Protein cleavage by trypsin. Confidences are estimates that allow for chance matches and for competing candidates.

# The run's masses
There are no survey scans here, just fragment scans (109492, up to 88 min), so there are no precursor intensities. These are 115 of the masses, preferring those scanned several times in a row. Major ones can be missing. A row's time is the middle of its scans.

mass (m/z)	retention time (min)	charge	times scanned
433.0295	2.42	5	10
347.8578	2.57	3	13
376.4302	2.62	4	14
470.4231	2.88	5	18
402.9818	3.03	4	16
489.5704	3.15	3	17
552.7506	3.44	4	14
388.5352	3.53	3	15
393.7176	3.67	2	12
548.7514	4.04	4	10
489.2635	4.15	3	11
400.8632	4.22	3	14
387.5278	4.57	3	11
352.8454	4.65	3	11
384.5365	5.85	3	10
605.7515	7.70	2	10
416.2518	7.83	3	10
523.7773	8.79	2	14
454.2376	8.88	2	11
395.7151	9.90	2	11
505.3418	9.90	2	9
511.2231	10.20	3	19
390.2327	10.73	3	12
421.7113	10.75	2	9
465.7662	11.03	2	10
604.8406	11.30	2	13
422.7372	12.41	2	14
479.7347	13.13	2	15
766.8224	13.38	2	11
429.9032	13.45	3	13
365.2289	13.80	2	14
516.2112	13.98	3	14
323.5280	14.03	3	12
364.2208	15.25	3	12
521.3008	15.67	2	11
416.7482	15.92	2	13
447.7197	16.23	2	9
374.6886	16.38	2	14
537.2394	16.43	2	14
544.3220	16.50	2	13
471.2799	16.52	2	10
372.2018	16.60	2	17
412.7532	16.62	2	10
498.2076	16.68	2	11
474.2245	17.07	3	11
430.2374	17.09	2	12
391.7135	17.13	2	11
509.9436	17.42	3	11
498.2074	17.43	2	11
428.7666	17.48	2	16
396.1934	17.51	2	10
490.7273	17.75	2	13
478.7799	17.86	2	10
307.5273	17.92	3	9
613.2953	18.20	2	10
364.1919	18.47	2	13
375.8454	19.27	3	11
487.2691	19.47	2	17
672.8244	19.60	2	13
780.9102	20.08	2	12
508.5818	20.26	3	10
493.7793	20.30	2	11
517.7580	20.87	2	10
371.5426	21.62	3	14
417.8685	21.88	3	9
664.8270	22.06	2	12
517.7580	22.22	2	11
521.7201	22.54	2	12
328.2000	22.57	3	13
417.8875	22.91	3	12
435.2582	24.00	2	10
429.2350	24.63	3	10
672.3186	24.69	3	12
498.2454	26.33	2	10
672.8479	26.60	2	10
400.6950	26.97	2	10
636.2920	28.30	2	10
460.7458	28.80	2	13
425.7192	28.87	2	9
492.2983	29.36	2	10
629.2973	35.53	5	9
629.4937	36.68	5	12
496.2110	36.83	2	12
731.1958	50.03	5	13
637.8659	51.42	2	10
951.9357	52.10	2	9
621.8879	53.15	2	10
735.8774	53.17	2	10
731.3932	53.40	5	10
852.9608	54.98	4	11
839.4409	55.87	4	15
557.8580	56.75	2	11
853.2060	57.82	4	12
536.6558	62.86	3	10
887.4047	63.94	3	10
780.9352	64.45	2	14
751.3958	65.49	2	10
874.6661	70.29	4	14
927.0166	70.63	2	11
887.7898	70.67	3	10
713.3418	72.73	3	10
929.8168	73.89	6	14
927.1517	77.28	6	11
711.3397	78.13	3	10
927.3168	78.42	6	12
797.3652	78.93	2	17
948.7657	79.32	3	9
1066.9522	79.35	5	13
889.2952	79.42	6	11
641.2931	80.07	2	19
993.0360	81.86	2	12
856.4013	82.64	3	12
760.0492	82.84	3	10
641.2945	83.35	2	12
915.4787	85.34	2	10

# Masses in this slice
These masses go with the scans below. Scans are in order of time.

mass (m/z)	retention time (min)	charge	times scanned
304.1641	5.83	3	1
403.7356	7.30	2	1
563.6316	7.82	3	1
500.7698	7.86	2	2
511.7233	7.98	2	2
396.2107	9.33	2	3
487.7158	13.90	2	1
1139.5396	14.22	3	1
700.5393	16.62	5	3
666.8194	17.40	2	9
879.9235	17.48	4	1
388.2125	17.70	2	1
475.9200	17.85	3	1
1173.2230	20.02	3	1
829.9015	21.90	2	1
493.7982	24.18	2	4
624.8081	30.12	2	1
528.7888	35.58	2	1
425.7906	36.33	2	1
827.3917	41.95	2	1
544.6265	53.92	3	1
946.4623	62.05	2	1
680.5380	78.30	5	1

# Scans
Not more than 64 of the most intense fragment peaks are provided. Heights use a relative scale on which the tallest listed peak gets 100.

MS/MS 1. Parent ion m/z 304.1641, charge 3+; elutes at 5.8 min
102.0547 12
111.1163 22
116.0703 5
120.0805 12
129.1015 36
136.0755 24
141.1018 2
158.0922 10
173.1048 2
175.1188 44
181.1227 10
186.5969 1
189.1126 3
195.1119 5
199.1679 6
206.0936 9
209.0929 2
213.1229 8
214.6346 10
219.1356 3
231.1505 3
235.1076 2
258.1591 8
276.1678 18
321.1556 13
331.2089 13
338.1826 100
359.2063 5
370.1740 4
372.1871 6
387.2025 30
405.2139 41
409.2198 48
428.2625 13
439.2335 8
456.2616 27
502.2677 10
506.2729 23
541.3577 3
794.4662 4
Best match: KFEPAYR [very high, 99%]
Peaks accounted for: immonium E at 102.0547 | immonium F at 120.0805 | immonium Y at 136.0755 | y1-NH3 at 158.0922 | y1 at 175.1188 | int AY at 235.1076 | b2-H2O at 258.1591 | b2 at 276.1678 | y2-NH3 at 321.1556 | y2 at 338.1826 | b3-H2O at 387.2025 | b3 at 405.2139 | y3 at 409.2198 | b4 at 502.2677 | y4 at 506.2729

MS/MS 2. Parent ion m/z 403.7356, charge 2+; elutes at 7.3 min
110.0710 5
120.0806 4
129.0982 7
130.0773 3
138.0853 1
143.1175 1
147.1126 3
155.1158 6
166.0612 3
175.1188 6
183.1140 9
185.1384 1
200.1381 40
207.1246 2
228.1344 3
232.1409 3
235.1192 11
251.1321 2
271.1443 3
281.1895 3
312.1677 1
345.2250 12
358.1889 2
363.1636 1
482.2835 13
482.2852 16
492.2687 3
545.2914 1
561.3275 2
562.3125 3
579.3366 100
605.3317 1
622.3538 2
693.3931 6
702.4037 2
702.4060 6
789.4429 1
Best match: NLPHLGR [very high, 99%]
Peaks accounted for: immonium H at 110.0710 | y1 at 175.1188 | a2 at 200.1381 | int PH-CO at 207.1246 | b2 at 228.1344 | y2 at 232.1409 | int PH at 235.1192 | y3 at 345.2250 | y4 at 482.2835 | y5-NH3 at 562.3125 | y5 at 579.3366

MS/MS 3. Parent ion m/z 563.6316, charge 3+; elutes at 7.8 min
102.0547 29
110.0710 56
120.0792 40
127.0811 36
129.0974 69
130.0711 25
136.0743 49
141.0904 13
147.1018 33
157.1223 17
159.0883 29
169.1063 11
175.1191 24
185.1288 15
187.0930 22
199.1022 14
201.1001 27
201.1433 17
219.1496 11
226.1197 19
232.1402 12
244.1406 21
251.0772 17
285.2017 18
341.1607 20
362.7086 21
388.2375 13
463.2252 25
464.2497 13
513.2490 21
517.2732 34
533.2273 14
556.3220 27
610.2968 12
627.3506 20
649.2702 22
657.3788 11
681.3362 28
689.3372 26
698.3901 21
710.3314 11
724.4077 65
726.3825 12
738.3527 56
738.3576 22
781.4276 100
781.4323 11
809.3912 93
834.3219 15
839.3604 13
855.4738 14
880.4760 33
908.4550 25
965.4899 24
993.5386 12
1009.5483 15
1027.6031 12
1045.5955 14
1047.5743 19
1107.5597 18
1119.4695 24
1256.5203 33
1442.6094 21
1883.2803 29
Best match: RGEPGPAGSVGPAGAVGPR [high, 90%]
Peaks accounted for: immonium E at 102.0547 | y1 at 175.1191 | y8^2 at 362.7086 | y6 at 556.3220 | y7 at 627.3506 | y8 at 724.4077 | y9 at 781.4323 | b9 at 809.3912 | b10 at 908.4550 | b11 at 965.4899

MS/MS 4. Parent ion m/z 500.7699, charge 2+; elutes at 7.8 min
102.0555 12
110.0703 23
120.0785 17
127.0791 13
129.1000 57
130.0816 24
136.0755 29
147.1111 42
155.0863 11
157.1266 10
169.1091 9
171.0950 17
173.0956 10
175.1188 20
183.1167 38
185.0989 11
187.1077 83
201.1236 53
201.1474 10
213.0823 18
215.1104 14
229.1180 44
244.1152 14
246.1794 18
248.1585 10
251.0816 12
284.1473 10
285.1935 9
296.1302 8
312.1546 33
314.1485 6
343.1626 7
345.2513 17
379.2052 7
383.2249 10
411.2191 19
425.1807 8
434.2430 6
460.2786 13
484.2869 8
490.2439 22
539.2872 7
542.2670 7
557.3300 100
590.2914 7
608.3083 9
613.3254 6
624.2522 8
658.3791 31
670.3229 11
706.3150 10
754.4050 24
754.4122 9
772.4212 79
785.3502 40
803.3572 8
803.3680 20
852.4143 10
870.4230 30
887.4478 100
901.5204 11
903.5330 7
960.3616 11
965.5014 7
Best match: LDNTPDVVK [very high, 99%]
Peaks accounted for: y1 at 147.1111 | a2 at 201.1236 | b2 at 229.1180 | y2 at 246.1794 | int PDV at 312.1546 | b3 at 343.1626 | y3 at 345.2513 | y4 at 460.2786 | y5 at 557.3300 | y6 at 658.3791 | y7-H2O at 754.4122 | y7 at 772.4212 | y8-NH3 at 870.4230 | y8 at 887.4478

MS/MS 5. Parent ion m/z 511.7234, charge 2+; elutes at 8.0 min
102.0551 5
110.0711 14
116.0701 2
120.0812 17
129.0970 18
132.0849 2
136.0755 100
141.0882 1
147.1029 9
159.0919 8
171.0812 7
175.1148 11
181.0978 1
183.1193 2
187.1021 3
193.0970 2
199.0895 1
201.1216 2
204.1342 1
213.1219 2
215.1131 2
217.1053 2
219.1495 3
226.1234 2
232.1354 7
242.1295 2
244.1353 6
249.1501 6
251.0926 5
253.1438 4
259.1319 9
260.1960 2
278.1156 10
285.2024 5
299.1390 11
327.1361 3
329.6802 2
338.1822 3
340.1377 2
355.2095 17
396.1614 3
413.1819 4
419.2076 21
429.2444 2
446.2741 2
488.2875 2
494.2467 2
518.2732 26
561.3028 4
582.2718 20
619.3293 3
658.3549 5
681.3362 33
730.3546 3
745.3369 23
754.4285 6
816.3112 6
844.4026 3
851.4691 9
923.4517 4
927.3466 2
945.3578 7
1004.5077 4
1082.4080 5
Best match: GGYYYPM(+15.99)R [low, 40%]; or GGYYYP(+15.99)MR [very low, 5%]
These differ only in where the modification sits.
Peaks accounted for (best match): immonium Y at 136.0755 | b3 at 278.1156 | y3-CH4SO at 355.2095 | y3 at 419.2076 | y4-CH4SO at 518.2732 | y4 at 582.2718 | y5-CH4SO at 681.3362 | y5 at 745.3369 | y6-CH4SO at 844.4026

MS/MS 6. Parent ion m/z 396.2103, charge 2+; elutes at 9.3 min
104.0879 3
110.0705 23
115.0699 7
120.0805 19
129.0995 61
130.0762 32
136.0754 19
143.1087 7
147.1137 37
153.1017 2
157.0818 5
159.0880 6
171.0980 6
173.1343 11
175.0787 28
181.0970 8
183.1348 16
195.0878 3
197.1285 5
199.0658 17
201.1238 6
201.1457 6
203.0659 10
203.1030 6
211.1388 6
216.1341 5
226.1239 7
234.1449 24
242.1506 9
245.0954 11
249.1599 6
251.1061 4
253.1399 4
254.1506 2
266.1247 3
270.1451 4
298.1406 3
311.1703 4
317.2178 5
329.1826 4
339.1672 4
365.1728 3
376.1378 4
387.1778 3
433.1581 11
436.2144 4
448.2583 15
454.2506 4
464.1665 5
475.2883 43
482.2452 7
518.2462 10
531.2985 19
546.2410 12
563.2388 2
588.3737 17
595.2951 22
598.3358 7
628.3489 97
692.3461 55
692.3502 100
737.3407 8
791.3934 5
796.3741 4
Best match: VPM(+15.99)MGIK [high, 95%]
Peaks accounted for: y1 at 147.1137 | b2 at 197.1285 | y3 at 317.2178 | y4 at 448.2583 | y5-CH4SO at 531.2985 | y5 at 595.2951 | y6-CH4SO at 628.3489 | y6 at 692.3461

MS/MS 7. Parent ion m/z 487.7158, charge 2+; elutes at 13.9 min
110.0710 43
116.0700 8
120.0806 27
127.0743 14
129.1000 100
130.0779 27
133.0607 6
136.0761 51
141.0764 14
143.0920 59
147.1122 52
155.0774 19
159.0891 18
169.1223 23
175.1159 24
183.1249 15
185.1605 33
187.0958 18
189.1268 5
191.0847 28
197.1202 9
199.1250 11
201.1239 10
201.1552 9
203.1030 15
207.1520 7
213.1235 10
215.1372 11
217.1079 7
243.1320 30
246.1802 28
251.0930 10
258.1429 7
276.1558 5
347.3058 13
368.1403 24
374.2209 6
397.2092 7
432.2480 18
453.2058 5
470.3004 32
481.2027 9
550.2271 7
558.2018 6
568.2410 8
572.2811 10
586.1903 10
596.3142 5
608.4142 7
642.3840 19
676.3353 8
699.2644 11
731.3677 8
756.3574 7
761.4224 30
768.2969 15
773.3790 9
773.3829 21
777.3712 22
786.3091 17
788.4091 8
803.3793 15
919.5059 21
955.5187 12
Best match: SMDDHISVA [low, 55%]
Peaks accounted for: immonium H at 110.0710 | y2 at 189.1268 | a2 at 191.0847 | y3-H2O at 258.1429 | y3 at 276.1558 | a5 at 558.2018 | b5 at 586.1903 | b6 at 699.2644 | y7 at 756.3574 | b7-H2O at 768.2969 | b7 at 786.3091

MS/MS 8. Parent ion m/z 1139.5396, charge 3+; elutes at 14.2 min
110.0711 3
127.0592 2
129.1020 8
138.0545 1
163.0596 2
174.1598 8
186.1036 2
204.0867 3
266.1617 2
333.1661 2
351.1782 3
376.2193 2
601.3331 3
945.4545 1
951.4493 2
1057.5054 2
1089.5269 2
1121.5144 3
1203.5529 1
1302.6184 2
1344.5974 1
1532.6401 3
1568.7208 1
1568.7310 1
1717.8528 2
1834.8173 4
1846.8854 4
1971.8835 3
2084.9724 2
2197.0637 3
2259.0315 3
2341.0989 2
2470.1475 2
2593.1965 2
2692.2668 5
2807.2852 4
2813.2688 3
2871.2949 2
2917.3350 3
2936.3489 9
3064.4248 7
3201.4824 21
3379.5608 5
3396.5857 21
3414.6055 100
Best match: NVHKEDVEHELLHHEHEVEESEQGPAGATK via the M+2 peak [very high, 99%]
Peaks accounted for: immonium H at 110.0711 | y1-H2O at 129.1020 | b3-H2O at 333.1661 | b3 at 351.1782 | y4 at 376.2193 | y7 at 601.3331 | b8 at 951.4493 | y12 at 1203.5529 | y13 at 1302.6184 | y15 at 1568.7208 | b14 at 1717.8528 | y17 at 1834.8173 | b15 at 1846.8854 | y18 at 1971.8835 | y19 at 2084.9724 | b19 at 2341.0989 | b20 at 2470.1475 | y23 at 2593.1965 | y24 at 2692.2668 | y25 at 2807.2852 | b24 at 2871.2949 | y26 at 2936.3489 | y27 at 3064.4248 | y28 at 3201.4824 | precursor at 3414.6055

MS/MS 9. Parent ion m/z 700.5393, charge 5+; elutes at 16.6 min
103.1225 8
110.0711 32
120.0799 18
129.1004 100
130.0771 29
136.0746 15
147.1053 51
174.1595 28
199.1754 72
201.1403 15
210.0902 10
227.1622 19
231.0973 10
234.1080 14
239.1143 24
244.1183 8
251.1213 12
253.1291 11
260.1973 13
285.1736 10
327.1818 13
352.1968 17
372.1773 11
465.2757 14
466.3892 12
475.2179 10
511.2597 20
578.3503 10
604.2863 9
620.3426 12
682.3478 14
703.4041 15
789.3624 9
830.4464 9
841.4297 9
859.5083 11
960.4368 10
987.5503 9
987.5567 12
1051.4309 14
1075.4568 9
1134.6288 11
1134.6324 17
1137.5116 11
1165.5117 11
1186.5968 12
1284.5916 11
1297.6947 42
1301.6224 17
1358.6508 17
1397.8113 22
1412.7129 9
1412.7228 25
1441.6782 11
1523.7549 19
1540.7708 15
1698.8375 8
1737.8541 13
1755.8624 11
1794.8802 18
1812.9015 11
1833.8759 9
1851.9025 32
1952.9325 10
Best match: no peptide assigned

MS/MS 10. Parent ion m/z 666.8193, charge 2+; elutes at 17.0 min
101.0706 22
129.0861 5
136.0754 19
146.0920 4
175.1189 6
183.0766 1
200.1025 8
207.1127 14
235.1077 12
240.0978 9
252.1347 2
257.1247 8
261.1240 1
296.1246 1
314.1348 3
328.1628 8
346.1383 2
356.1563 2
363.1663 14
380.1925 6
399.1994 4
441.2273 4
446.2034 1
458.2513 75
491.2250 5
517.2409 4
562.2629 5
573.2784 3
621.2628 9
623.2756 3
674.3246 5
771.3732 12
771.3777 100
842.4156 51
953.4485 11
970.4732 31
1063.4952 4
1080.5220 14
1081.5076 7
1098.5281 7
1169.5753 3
Best match: YAQQAPTDPWR [very high, 99%]
Peaks accounted for: immonium Q at 101.0706 | immonium Y at 136.0754 | y1 at 175.1189 | int AQ at 200.1025 | a2 at 207.1127 | b2 at 235.1077 | int QQ at 257.1247 | int PTD-H2O at 296.1246 | int PTD at 314.1348 | int AQQ at 328.1628 | b3-NH3 at 346.1383 | b3 at 363.1663 | int AQQA at 399.1994 | y3-NH3 at 441.2273 | y3 at 458.2513 | b4 at 491.2250 | b5 at 562.2629 | y4 at 573.2784 | y5 at 674.3246 | y6 at 771.3777 | y7 at 842.4156 | y8-NH3 at 953.4485 | y8 at 970.4732 | y9-H2O at 1080.5220 | y9-NH3 at 1081.5076 | y9 at 1098.5281 | y10 at 1169.5753

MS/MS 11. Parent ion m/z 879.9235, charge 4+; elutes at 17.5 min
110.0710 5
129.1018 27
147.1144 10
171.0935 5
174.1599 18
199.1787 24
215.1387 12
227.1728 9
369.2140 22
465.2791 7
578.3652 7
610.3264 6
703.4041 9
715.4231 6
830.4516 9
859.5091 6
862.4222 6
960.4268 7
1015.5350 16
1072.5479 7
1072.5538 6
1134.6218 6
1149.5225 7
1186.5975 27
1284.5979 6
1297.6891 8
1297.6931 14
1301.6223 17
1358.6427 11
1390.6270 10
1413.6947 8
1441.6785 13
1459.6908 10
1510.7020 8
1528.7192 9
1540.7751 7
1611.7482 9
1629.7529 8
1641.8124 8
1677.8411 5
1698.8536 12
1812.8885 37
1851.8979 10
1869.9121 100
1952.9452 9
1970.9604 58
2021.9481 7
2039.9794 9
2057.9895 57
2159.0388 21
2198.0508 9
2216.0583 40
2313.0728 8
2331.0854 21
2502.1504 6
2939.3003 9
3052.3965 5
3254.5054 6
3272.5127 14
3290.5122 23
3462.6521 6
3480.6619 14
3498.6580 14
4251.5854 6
Best match: LITHIHDGQGNDGTSTGGGGTQDYFQRPTSGTLK [very high, 99%]
Peaks accounted for: immonium H at 110.0710 | y1-H2O at 129.1018 | y1 at 147.1144 | a2 at 199.1787 | int IT at 215.1387 | b2 at 227.1728 | b4 at 465.2791 | b5 at 578.3652 | y7 at 703.4041 | b6 at 715.4231 | b7 at 830.4516 | y8 at 859.5091 | b9 at 1015.5350 | b10 at 1072.5538 | y10 at 1134.6218 | b11 at 1186.5975 | b12-NH3 at 1284.5979 | y11 at 1297.6891 | b12 at 1301.6223 | b13 at 1358.6427 | b14-H2O at 1441.6785 | b14 at 1459.6908 | b15-H2O at 1528.7192 | y13 at 1540.7751 | b16-H2O at 1629.7529 | y14 at 1641.8124 | y15 at 1698.8536 | y17 at 1812.8885 | y18-H2O at 1851.8979 | y18 at 1869.9121 | y19-H2O at 1952.9452 | y19 at 1970.9604 | y20-H2O at 2039.9794 | y20 at 2057.9895 | y21 at 2159.0388 | y22-H2O at 2198.0508 | y22 at 2216.0583 | y23-H2O at 2313.0728 | y23 at 2331.0854 | y25 at 2502.1504 | y29 at 2939.3003 | y30 at 3052.3965 | y32-H2O at 3272.5127 | y32 at 3290.5122

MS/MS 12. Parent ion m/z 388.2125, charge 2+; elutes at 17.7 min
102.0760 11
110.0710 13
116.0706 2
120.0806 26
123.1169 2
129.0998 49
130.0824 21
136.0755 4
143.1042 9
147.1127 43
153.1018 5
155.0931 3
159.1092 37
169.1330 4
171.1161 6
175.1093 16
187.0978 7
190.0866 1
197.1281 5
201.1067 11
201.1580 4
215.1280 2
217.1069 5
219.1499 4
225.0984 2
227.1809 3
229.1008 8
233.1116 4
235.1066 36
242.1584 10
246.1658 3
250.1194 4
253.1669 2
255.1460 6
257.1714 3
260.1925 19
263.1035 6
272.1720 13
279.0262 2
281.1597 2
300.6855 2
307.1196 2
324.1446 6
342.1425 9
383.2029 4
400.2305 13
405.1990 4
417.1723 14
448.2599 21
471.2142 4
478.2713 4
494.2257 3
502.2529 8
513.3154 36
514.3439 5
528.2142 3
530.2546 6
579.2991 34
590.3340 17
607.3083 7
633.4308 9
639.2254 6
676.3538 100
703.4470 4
Compared with scan 6, the neutral mass is about 16.00 Da lighter. Shared peaks include that scan's b2, y1 and y4. Moved by the same mass: scan 6's y5 to 579.2991, y6 to 676.3538.
Best match: VPMMGIK [high, 95%]
Peaks accounted for: y1 at 147.1127 | a2 at 169.1330 | b2 at 197.1281 | y2 at 260.1925 | y4 at 448.2599 | y5 at 579.2991 | y6 at 676.3538

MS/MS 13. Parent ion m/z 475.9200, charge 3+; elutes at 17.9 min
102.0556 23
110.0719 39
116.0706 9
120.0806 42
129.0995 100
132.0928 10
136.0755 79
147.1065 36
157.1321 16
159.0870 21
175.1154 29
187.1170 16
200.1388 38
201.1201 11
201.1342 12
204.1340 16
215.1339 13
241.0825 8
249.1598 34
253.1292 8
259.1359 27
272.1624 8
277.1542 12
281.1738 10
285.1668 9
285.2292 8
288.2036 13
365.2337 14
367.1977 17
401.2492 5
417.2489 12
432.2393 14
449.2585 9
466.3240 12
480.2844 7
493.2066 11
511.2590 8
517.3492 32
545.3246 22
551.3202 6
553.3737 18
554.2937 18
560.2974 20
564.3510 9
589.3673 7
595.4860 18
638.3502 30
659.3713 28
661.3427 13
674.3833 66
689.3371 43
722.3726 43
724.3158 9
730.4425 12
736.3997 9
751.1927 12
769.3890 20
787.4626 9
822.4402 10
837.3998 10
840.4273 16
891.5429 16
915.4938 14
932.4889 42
Best match: RQFQEVSALYGK [very high, 99%]
Peaks accounted for: immonium E at 102.0556 | immonium F at 120.0806 | immonium Y at 136.0755 | y2 at 204.1340 | int SAL at 272.1624 | b2 at 285.1668 | y3 at 367.1977 | b3 at 432.2393 | y4 at 480.2844 | y5 at 551.3202 | b4 at 560.2974 | y6 at 638.3502 | a5 at 661.3427 | b5 at 689.3371

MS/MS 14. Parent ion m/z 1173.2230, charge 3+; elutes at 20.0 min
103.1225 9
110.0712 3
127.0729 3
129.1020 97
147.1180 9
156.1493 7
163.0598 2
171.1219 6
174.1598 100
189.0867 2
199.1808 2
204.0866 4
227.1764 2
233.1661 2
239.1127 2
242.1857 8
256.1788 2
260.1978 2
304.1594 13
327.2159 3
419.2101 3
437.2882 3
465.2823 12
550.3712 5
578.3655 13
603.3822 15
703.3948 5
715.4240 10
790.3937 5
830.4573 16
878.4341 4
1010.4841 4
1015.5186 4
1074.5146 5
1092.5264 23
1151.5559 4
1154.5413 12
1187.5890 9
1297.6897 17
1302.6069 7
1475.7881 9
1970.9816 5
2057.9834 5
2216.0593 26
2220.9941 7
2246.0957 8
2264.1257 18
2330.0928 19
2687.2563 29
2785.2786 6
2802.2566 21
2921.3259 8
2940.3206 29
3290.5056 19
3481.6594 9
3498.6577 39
Against scan 11, this peptide measures about 0.98 Da heavier. Shared peaks include that scan's b6, b7, b9, y7, y11, y19, y20 and y22. Moved by the same mass: that scan's b11 to 1187.5890, b12 to 1302.6069, y29 to 2940.3206.
Best match: LITHIHDGQGN(+0.98)DGTSTGGGGTQDYFQRPTSGTLK [moderate, 80%]
Peaks accounted for: immonium H at 110.0712 | y1-H2O at 129.1020 | a2 at 199.1808 | b2 at 227.1764 | y2-H2O at 242.1857 | y2 at 260.1978 | a4 at 437.2882 | b4 at 465.2823 | a5 at 550.3712 | b5 at 578.3655 | y7 at 703.3948 | b6 at 715.4240 | b7 at 830.4573 | y16^2 at 878.4341 | b9 at 1015.5186 | b11 at 1187.5890 | y11 at 1297.6897 | b12 at 1302.6069 | y19 at 1970.9816 | y20 at 2057.9834 | y22 at 2216.0593 | b23 at 2220.9941 | y28-H2O at 2785.2786 | y29 at 2940.3206

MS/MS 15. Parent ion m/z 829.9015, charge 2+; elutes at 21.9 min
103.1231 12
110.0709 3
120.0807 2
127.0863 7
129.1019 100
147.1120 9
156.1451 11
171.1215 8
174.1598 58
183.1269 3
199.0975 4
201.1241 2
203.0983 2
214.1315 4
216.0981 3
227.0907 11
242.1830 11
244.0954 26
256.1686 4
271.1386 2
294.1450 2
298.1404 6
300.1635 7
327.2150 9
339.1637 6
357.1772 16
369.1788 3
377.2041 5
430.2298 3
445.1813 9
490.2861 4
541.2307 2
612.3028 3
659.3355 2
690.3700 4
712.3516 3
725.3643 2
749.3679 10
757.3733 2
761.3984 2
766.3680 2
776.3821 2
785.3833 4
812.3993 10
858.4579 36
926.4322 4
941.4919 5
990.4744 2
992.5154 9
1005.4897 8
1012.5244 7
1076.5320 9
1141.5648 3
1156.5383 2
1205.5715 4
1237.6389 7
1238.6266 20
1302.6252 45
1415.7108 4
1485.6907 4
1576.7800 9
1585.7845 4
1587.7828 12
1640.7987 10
Best match: QDLPEAM(+15.99)PAAEITEK [very high, 99%]
Peaks accounted for: y1-H2O at 129.1019 | y1 at 147.1120 | a2 at 216.0981 | b2 at 244.0954 | int PEA at 298.1404 | b3-H2O at 339.1637 | b3 at 357.1772 | int PAAE at 369.1788 | y3 at 377.2041 | y4 at 490.2861 | y6 at 690.3700 | y7 at 761.3984 | y8 at 858.4579 | y9-CH4SO at 941.4919 | y9 at 1005.4897 | y10 at 1076.5320 | y11 at 1205.5715 | y12-CH4SO at 1238.6266 | y12 at 1302.6252 | y13 at 1415.7108

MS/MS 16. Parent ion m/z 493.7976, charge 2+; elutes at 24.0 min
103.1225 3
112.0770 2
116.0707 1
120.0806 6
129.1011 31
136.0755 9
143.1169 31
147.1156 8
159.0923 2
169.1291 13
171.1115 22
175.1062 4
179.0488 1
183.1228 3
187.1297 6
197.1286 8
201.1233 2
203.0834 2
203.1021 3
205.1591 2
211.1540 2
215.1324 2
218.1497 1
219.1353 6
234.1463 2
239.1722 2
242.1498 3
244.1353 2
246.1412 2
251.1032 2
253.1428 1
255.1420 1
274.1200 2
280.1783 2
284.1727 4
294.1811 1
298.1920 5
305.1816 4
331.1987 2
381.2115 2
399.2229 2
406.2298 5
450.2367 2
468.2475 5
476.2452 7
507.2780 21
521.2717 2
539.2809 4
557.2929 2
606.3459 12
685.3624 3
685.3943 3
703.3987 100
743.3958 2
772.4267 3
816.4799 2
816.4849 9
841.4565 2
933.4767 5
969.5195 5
Best match: GILPVTTSAK [very high, 99%]
Peaks accounted for: y1-H2O at 129.1011 | a2 at 143.1169 | b2 at 171.1115 | int TT-CO at 175.1062 | int PV at 197.1286 | y2-NH3 at 201.1233 | int TT at 203.1021 | y2 at 218.1497 | y3 at 305.1816 | int PVTT at 399.2229 | y4 at 406.2298 | y5 at 507.2780 | int PVTTSA at 557.2929 | y6 at 606.3459 | y7-H2O at 685.3943 | y7 at 703.3987 | y8 at 816.4849

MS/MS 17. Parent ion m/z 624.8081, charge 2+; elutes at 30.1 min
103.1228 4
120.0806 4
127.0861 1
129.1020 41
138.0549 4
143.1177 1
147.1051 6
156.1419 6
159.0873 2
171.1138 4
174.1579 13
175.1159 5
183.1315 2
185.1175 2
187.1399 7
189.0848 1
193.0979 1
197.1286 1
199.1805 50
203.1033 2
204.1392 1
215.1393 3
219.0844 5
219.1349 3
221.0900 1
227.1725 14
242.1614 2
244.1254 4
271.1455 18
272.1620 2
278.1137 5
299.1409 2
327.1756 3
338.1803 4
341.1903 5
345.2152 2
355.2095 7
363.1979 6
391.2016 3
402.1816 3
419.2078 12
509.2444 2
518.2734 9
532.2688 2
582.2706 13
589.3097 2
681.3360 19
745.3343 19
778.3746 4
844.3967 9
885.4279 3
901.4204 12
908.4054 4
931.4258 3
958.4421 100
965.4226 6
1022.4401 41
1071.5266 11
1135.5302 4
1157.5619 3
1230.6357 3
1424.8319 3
Best match: LLGGYYYPM(+15.99)R [moderate, 75%]; or LLGGYYYP(+15.99)MR [very low, 20%]
These differ only in where the modification sits.
Peaks accounted for (best match): y1 at 175.1159 | a2 at 199.1805 | b2 at 227.1725 | int GGY at 278.1137 | y3-CH4SO at 355.2095 | y3-NH3 at 402.1816 | y3 at 419.2078 | y4-CH4SO at 518.2734 | y4 at 582.2706 | y5-CH4SO at 681.3360 | y5 at 745.3343 | y6-CH4SO at 844.3967 | y7-CH4SO at 901.4204 | y6 at 908.4054 | y8-CH4SO at 958.4421 | y7 at 965.4226 | y8 at 1022.4401 | y9-CH4SO at 1071.5266 | y9 at 1135.5302

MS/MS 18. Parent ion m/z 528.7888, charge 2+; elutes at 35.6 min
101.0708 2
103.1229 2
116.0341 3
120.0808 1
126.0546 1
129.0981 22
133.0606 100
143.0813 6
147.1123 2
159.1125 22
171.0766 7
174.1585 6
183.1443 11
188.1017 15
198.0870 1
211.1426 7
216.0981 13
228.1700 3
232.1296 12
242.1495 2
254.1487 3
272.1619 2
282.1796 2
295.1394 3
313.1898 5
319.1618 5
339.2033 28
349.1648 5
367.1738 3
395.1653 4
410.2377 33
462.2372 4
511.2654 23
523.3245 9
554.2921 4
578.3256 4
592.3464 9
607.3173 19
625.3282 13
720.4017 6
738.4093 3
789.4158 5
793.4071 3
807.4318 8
Best match: NTPIQAISVN [very high, 99%]
Peaks accounted for: immonium Q at 101.0708 | y1-NH3 at 116.0341 | y1 at 133.0606 | a2 at 188.1017 | b2-H2O at 198.0870 | int PI at 211.1426 | b2 at 216.0981 | y2 at 232.1296 | int IQ at 242.1495 | int AIS-H2O at 254.1487 | int AIS at 272.1619 | b3-H2O at 295.1394 | y3 at 319.1618 | int PIQ at 339.2033 | int PIQA at 410.2377 | int PIQAI at 523.3245 | b5 at 554.2921 | b6-H2O at 607.3173 | b6 at 625.3282 | b7-H2O at 720.4017 | b7 at 738.4093 | b8-H2O at 807.4318

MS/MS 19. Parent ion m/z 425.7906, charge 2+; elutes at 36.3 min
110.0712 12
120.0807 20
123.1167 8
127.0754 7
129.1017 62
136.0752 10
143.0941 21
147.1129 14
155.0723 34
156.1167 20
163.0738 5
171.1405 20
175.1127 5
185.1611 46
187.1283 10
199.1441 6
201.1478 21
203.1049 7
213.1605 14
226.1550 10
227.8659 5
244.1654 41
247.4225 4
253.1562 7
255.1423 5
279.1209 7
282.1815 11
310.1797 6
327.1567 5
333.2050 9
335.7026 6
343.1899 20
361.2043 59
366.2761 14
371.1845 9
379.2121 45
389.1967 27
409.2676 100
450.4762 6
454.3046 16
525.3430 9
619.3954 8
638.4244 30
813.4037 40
Best match: LVLAPLPK [high, 90%]
Peaks accounted for: y1-H2O at 129.1017 | y1 at 147.1129 | b2 at 213.1605 | y2-H2O at 226.1550 | y2 at 244.1654 | y4 at 454.3046 | y5 at 525.3430 | y6 at 638.4244

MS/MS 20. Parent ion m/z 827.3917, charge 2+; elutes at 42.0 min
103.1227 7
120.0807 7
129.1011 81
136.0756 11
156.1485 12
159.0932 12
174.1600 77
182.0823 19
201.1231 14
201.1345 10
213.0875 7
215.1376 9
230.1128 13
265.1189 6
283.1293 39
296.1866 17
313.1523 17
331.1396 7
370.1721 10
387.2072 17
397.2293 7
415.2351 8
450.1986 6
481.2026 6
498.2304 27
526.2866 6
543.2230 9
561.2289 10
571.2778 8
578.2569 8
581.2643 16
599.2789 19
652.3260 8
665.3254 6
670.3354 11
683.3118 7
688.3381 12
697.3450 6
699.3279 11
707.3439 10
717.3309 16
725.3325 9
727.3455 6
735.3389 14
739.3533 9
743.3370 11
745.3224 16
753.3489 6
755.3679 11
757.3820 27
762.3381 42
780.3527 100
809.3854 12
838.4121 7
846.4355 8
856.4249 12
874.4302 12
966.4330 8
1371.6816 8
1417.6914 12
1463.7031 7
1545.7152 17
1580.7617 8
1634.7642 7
Best match: VTITESGWPSQGQTY [high, 90%]
Peaks accounted for: immonium Y at 136.0756 | immonium W at 159.0932 | y1 at 182.0823 | b2 at 201.1231 | y2-H2O at 265.1189 | y2 at 283.1293 | int PSQ at 313.1523 | int SGW at 331.1396 | int PSQG at 370.1721 | y4-H2O at 450.1986 | int PSQGQ at 498.2304 | b5-H2O at 526.2866 | y5-H2O at 578.2569 | int PSQGQT at 599.2789 | b7-H2O at 670.3354 | y7-H2O at 762.3381 | y7 at 780.3527 | a8 at 846.4355 | b8-H2O at 856.4249 | b8 at 874.4302 | y8 at 966.4330

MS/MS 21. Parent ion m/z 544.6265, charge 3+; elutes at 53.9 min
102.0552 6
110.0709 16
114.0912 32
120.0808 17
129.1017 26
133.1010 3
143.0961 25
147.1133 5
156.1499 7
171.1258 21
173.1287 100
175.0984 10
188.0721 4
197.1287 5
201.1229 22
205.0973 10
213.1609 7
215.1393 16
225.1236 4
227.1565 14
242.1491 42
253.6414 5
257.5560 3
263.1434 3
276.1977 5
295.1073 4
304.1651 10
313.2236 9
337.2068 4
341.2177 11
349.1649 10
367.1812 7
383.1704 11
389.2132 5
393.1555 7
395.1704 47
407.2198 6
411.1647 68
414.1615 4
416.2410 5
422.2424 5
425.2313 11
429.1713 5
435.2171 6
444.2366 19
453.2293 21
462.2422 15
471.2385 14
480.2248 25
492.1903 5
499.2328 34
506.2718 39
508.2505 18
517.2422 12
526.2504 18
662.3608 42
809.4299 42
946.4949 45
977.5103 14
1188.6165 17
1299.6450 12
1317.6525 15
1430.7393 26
Best match: SIIELEHFGVPFSR via the M+1 peak [very high, 99%]
Peaks accounted for: immonium E at 102.0552 | immonium H at 110.0709 | immonium F at 120.0808 | a2 at 173.1287 | b2 at 201.1229 | y4^2 at 253.6414 | int FGV at 304.1651 | y4 at 506.2718 | y6 at 662.3608 | y7 at 809.4299 | y8 at 946.4949 | y10 at 1188.6165 | y11-H2O at 1299.6450 | y11 at 1317.6525 | y12 at 1430.7393

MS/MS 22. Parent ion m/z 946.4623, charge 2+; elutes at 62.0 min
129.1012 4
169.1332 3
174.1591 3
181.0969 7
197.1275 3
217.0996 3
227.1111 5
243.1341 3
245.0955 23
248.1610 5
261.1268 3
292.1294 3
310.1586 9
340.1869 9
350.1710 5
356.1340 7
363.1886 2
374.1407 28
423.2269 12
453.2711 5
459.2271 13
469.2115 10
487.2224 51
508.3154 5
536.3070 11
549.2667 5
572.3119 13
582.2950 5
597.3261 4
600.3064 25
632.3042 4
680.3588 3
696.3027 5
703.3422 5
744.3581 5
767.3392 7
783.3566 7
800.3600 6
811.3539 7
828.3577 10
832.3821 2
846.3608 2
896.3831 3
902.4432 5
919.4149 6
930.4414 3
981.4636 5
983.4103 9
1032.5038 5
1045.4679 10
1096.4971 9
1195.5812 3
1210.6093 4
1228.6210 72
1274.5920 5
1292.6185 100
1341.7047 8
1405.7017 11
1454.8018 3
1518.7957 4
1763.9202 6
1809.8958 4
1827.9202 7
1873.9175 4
Best match: M(+15.99)PELIPVLSEAM(+15.99)WDTK [very high, 98%]
Peaks accounted for: y1-H2O at 129.1012 | int PV-CO at 169.1332 | b2-CH4SO at 181.0969 | int PV at 197.1275 | a2 at 217.0996 | int EL at 243.1341 | b2 at 245.0955 | y2 at 248.1610 | int PEL at 340.1869 | y3 at 363.1886 | b3 at 374.1407 | b4-CH4SO at 423.2269 | int PELI at 453.2711 | a4 at 459.2271 | b4-H2O at 469.2115 | b4 at 487.2224 | b5-CH4SO at 536.3070 | y4 at 549.2667 | a5 at 572.3119 | b5-H2O at 582.2950 | int PVLSEA at 597.3261 | b5 at 600.3064 | y5-CH4SO at 632.3042 | y5 at 696.3027 | y6-CH4SO at 703.3422 | y6 at 767.3392 | y7-CH4SO at 832.3821 | y7 at 896.3831 | y8-CH4SO at 919.4149 | y8 at 983.4103 | y9-CH4SO at 1032.5038 | y9 at 1096.4971 | y11-CH4SO at 1228.6210 | y11 at 1292.6185 | y12-CH4SO at 1341.7047 | y12 at 1405.7017 | y13 at 1518.7957

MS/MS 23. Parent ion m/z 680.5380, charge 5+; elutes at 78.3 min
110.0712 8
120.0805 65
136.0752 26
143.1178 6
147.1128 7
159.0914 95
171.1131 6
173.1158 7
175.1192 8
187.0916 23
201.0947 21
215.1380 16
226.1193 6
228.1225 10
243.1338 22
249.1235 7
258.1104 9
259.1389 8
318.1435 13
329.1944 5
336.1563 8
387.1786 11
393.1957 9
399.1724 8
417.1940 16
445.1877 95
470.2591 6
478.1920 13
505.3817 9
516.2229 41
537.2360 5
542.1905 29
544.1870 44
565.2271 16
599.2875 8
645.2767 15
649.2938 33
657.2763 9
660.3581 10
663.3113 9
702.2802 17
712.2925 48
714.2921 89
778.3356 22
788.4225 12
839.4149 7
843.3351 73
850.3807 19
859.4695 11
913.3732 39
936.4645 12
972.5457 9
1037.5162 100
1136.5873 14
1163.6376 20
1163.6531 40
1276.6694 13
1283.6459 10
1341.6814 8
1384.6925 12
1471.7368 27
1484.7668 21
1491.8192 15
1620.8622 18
Best match: IELNIVDGFDHSYYFISTFVPTHAEFHAK via the M+1 peak [high, 90%]
Peaks accounted for: immonium H at 110.0712 | immonium F at 120.0805 | immonium Y at 136.0752 | y1 at 147.1128 | a2 at 215.1380 | b2 at 243.1338 | int STF-H2O at 318.1435 | int STF at 336.1563 | b4 at 470.2591 | y7 at 839.4149 | y9 at 1037.5162 | y10 at 1136.5873 | y11 at 1283.6459 | y12 at 1384.6925 | y13 at 1471.7368

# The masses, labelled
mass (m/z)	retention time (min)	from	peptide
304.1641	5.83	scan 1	KFEPAYR
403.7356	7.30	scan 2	NLPHLGR
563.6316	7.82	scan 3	RGEPGPAGSVGPAGAVGPR
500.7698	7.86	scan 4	LDNTPDVVK
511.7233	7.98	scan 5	GGYYYPM(+15.99)R (only a guess)
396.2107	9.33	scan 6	VPM(+15.99)MGIK
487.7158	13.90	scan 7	SMDDHISVA (uncertain)
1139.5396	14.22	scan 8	NVHKEDVEHELLHHEHEVEESEQGPAGATK via the M+2 peak
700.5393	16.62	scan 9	no label
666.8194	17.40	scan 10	YAQQAPTDPWR
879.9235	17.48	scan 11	LITHIHDGQGNDGTSTGGGGTQDYFQRPTSGTLK
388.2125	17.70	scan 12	VPMMGIK
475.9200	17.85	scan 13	RQFQEVSALYGK
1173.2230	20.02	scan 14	LITHIHDGQGN(+0.98)DGTSTGGGGTQDYFQRPTSGTLK (uncertain)
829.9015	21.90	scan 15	QDLPEAM(+15.99)PAAEITEK
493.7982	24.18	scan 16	GILPVTTSAK
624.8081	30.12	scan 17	LLGGYYYPM(+15.99)R (site uncertain)
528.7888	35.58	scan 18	NTPIQAISVN
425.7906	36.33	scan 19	LVLAPLPK
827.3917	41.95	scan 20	VTITESGWPSQGQTY
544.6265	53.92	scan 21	SIIELEHFGVPFSR via the M+1 peak
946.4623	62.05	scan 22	M(+15.99)PELIPVLSEAM(+15.99)WDTK
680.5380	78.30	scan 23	IELNIVDGFDHSYYFISTFVPTHAEFHAK via the M+1 peak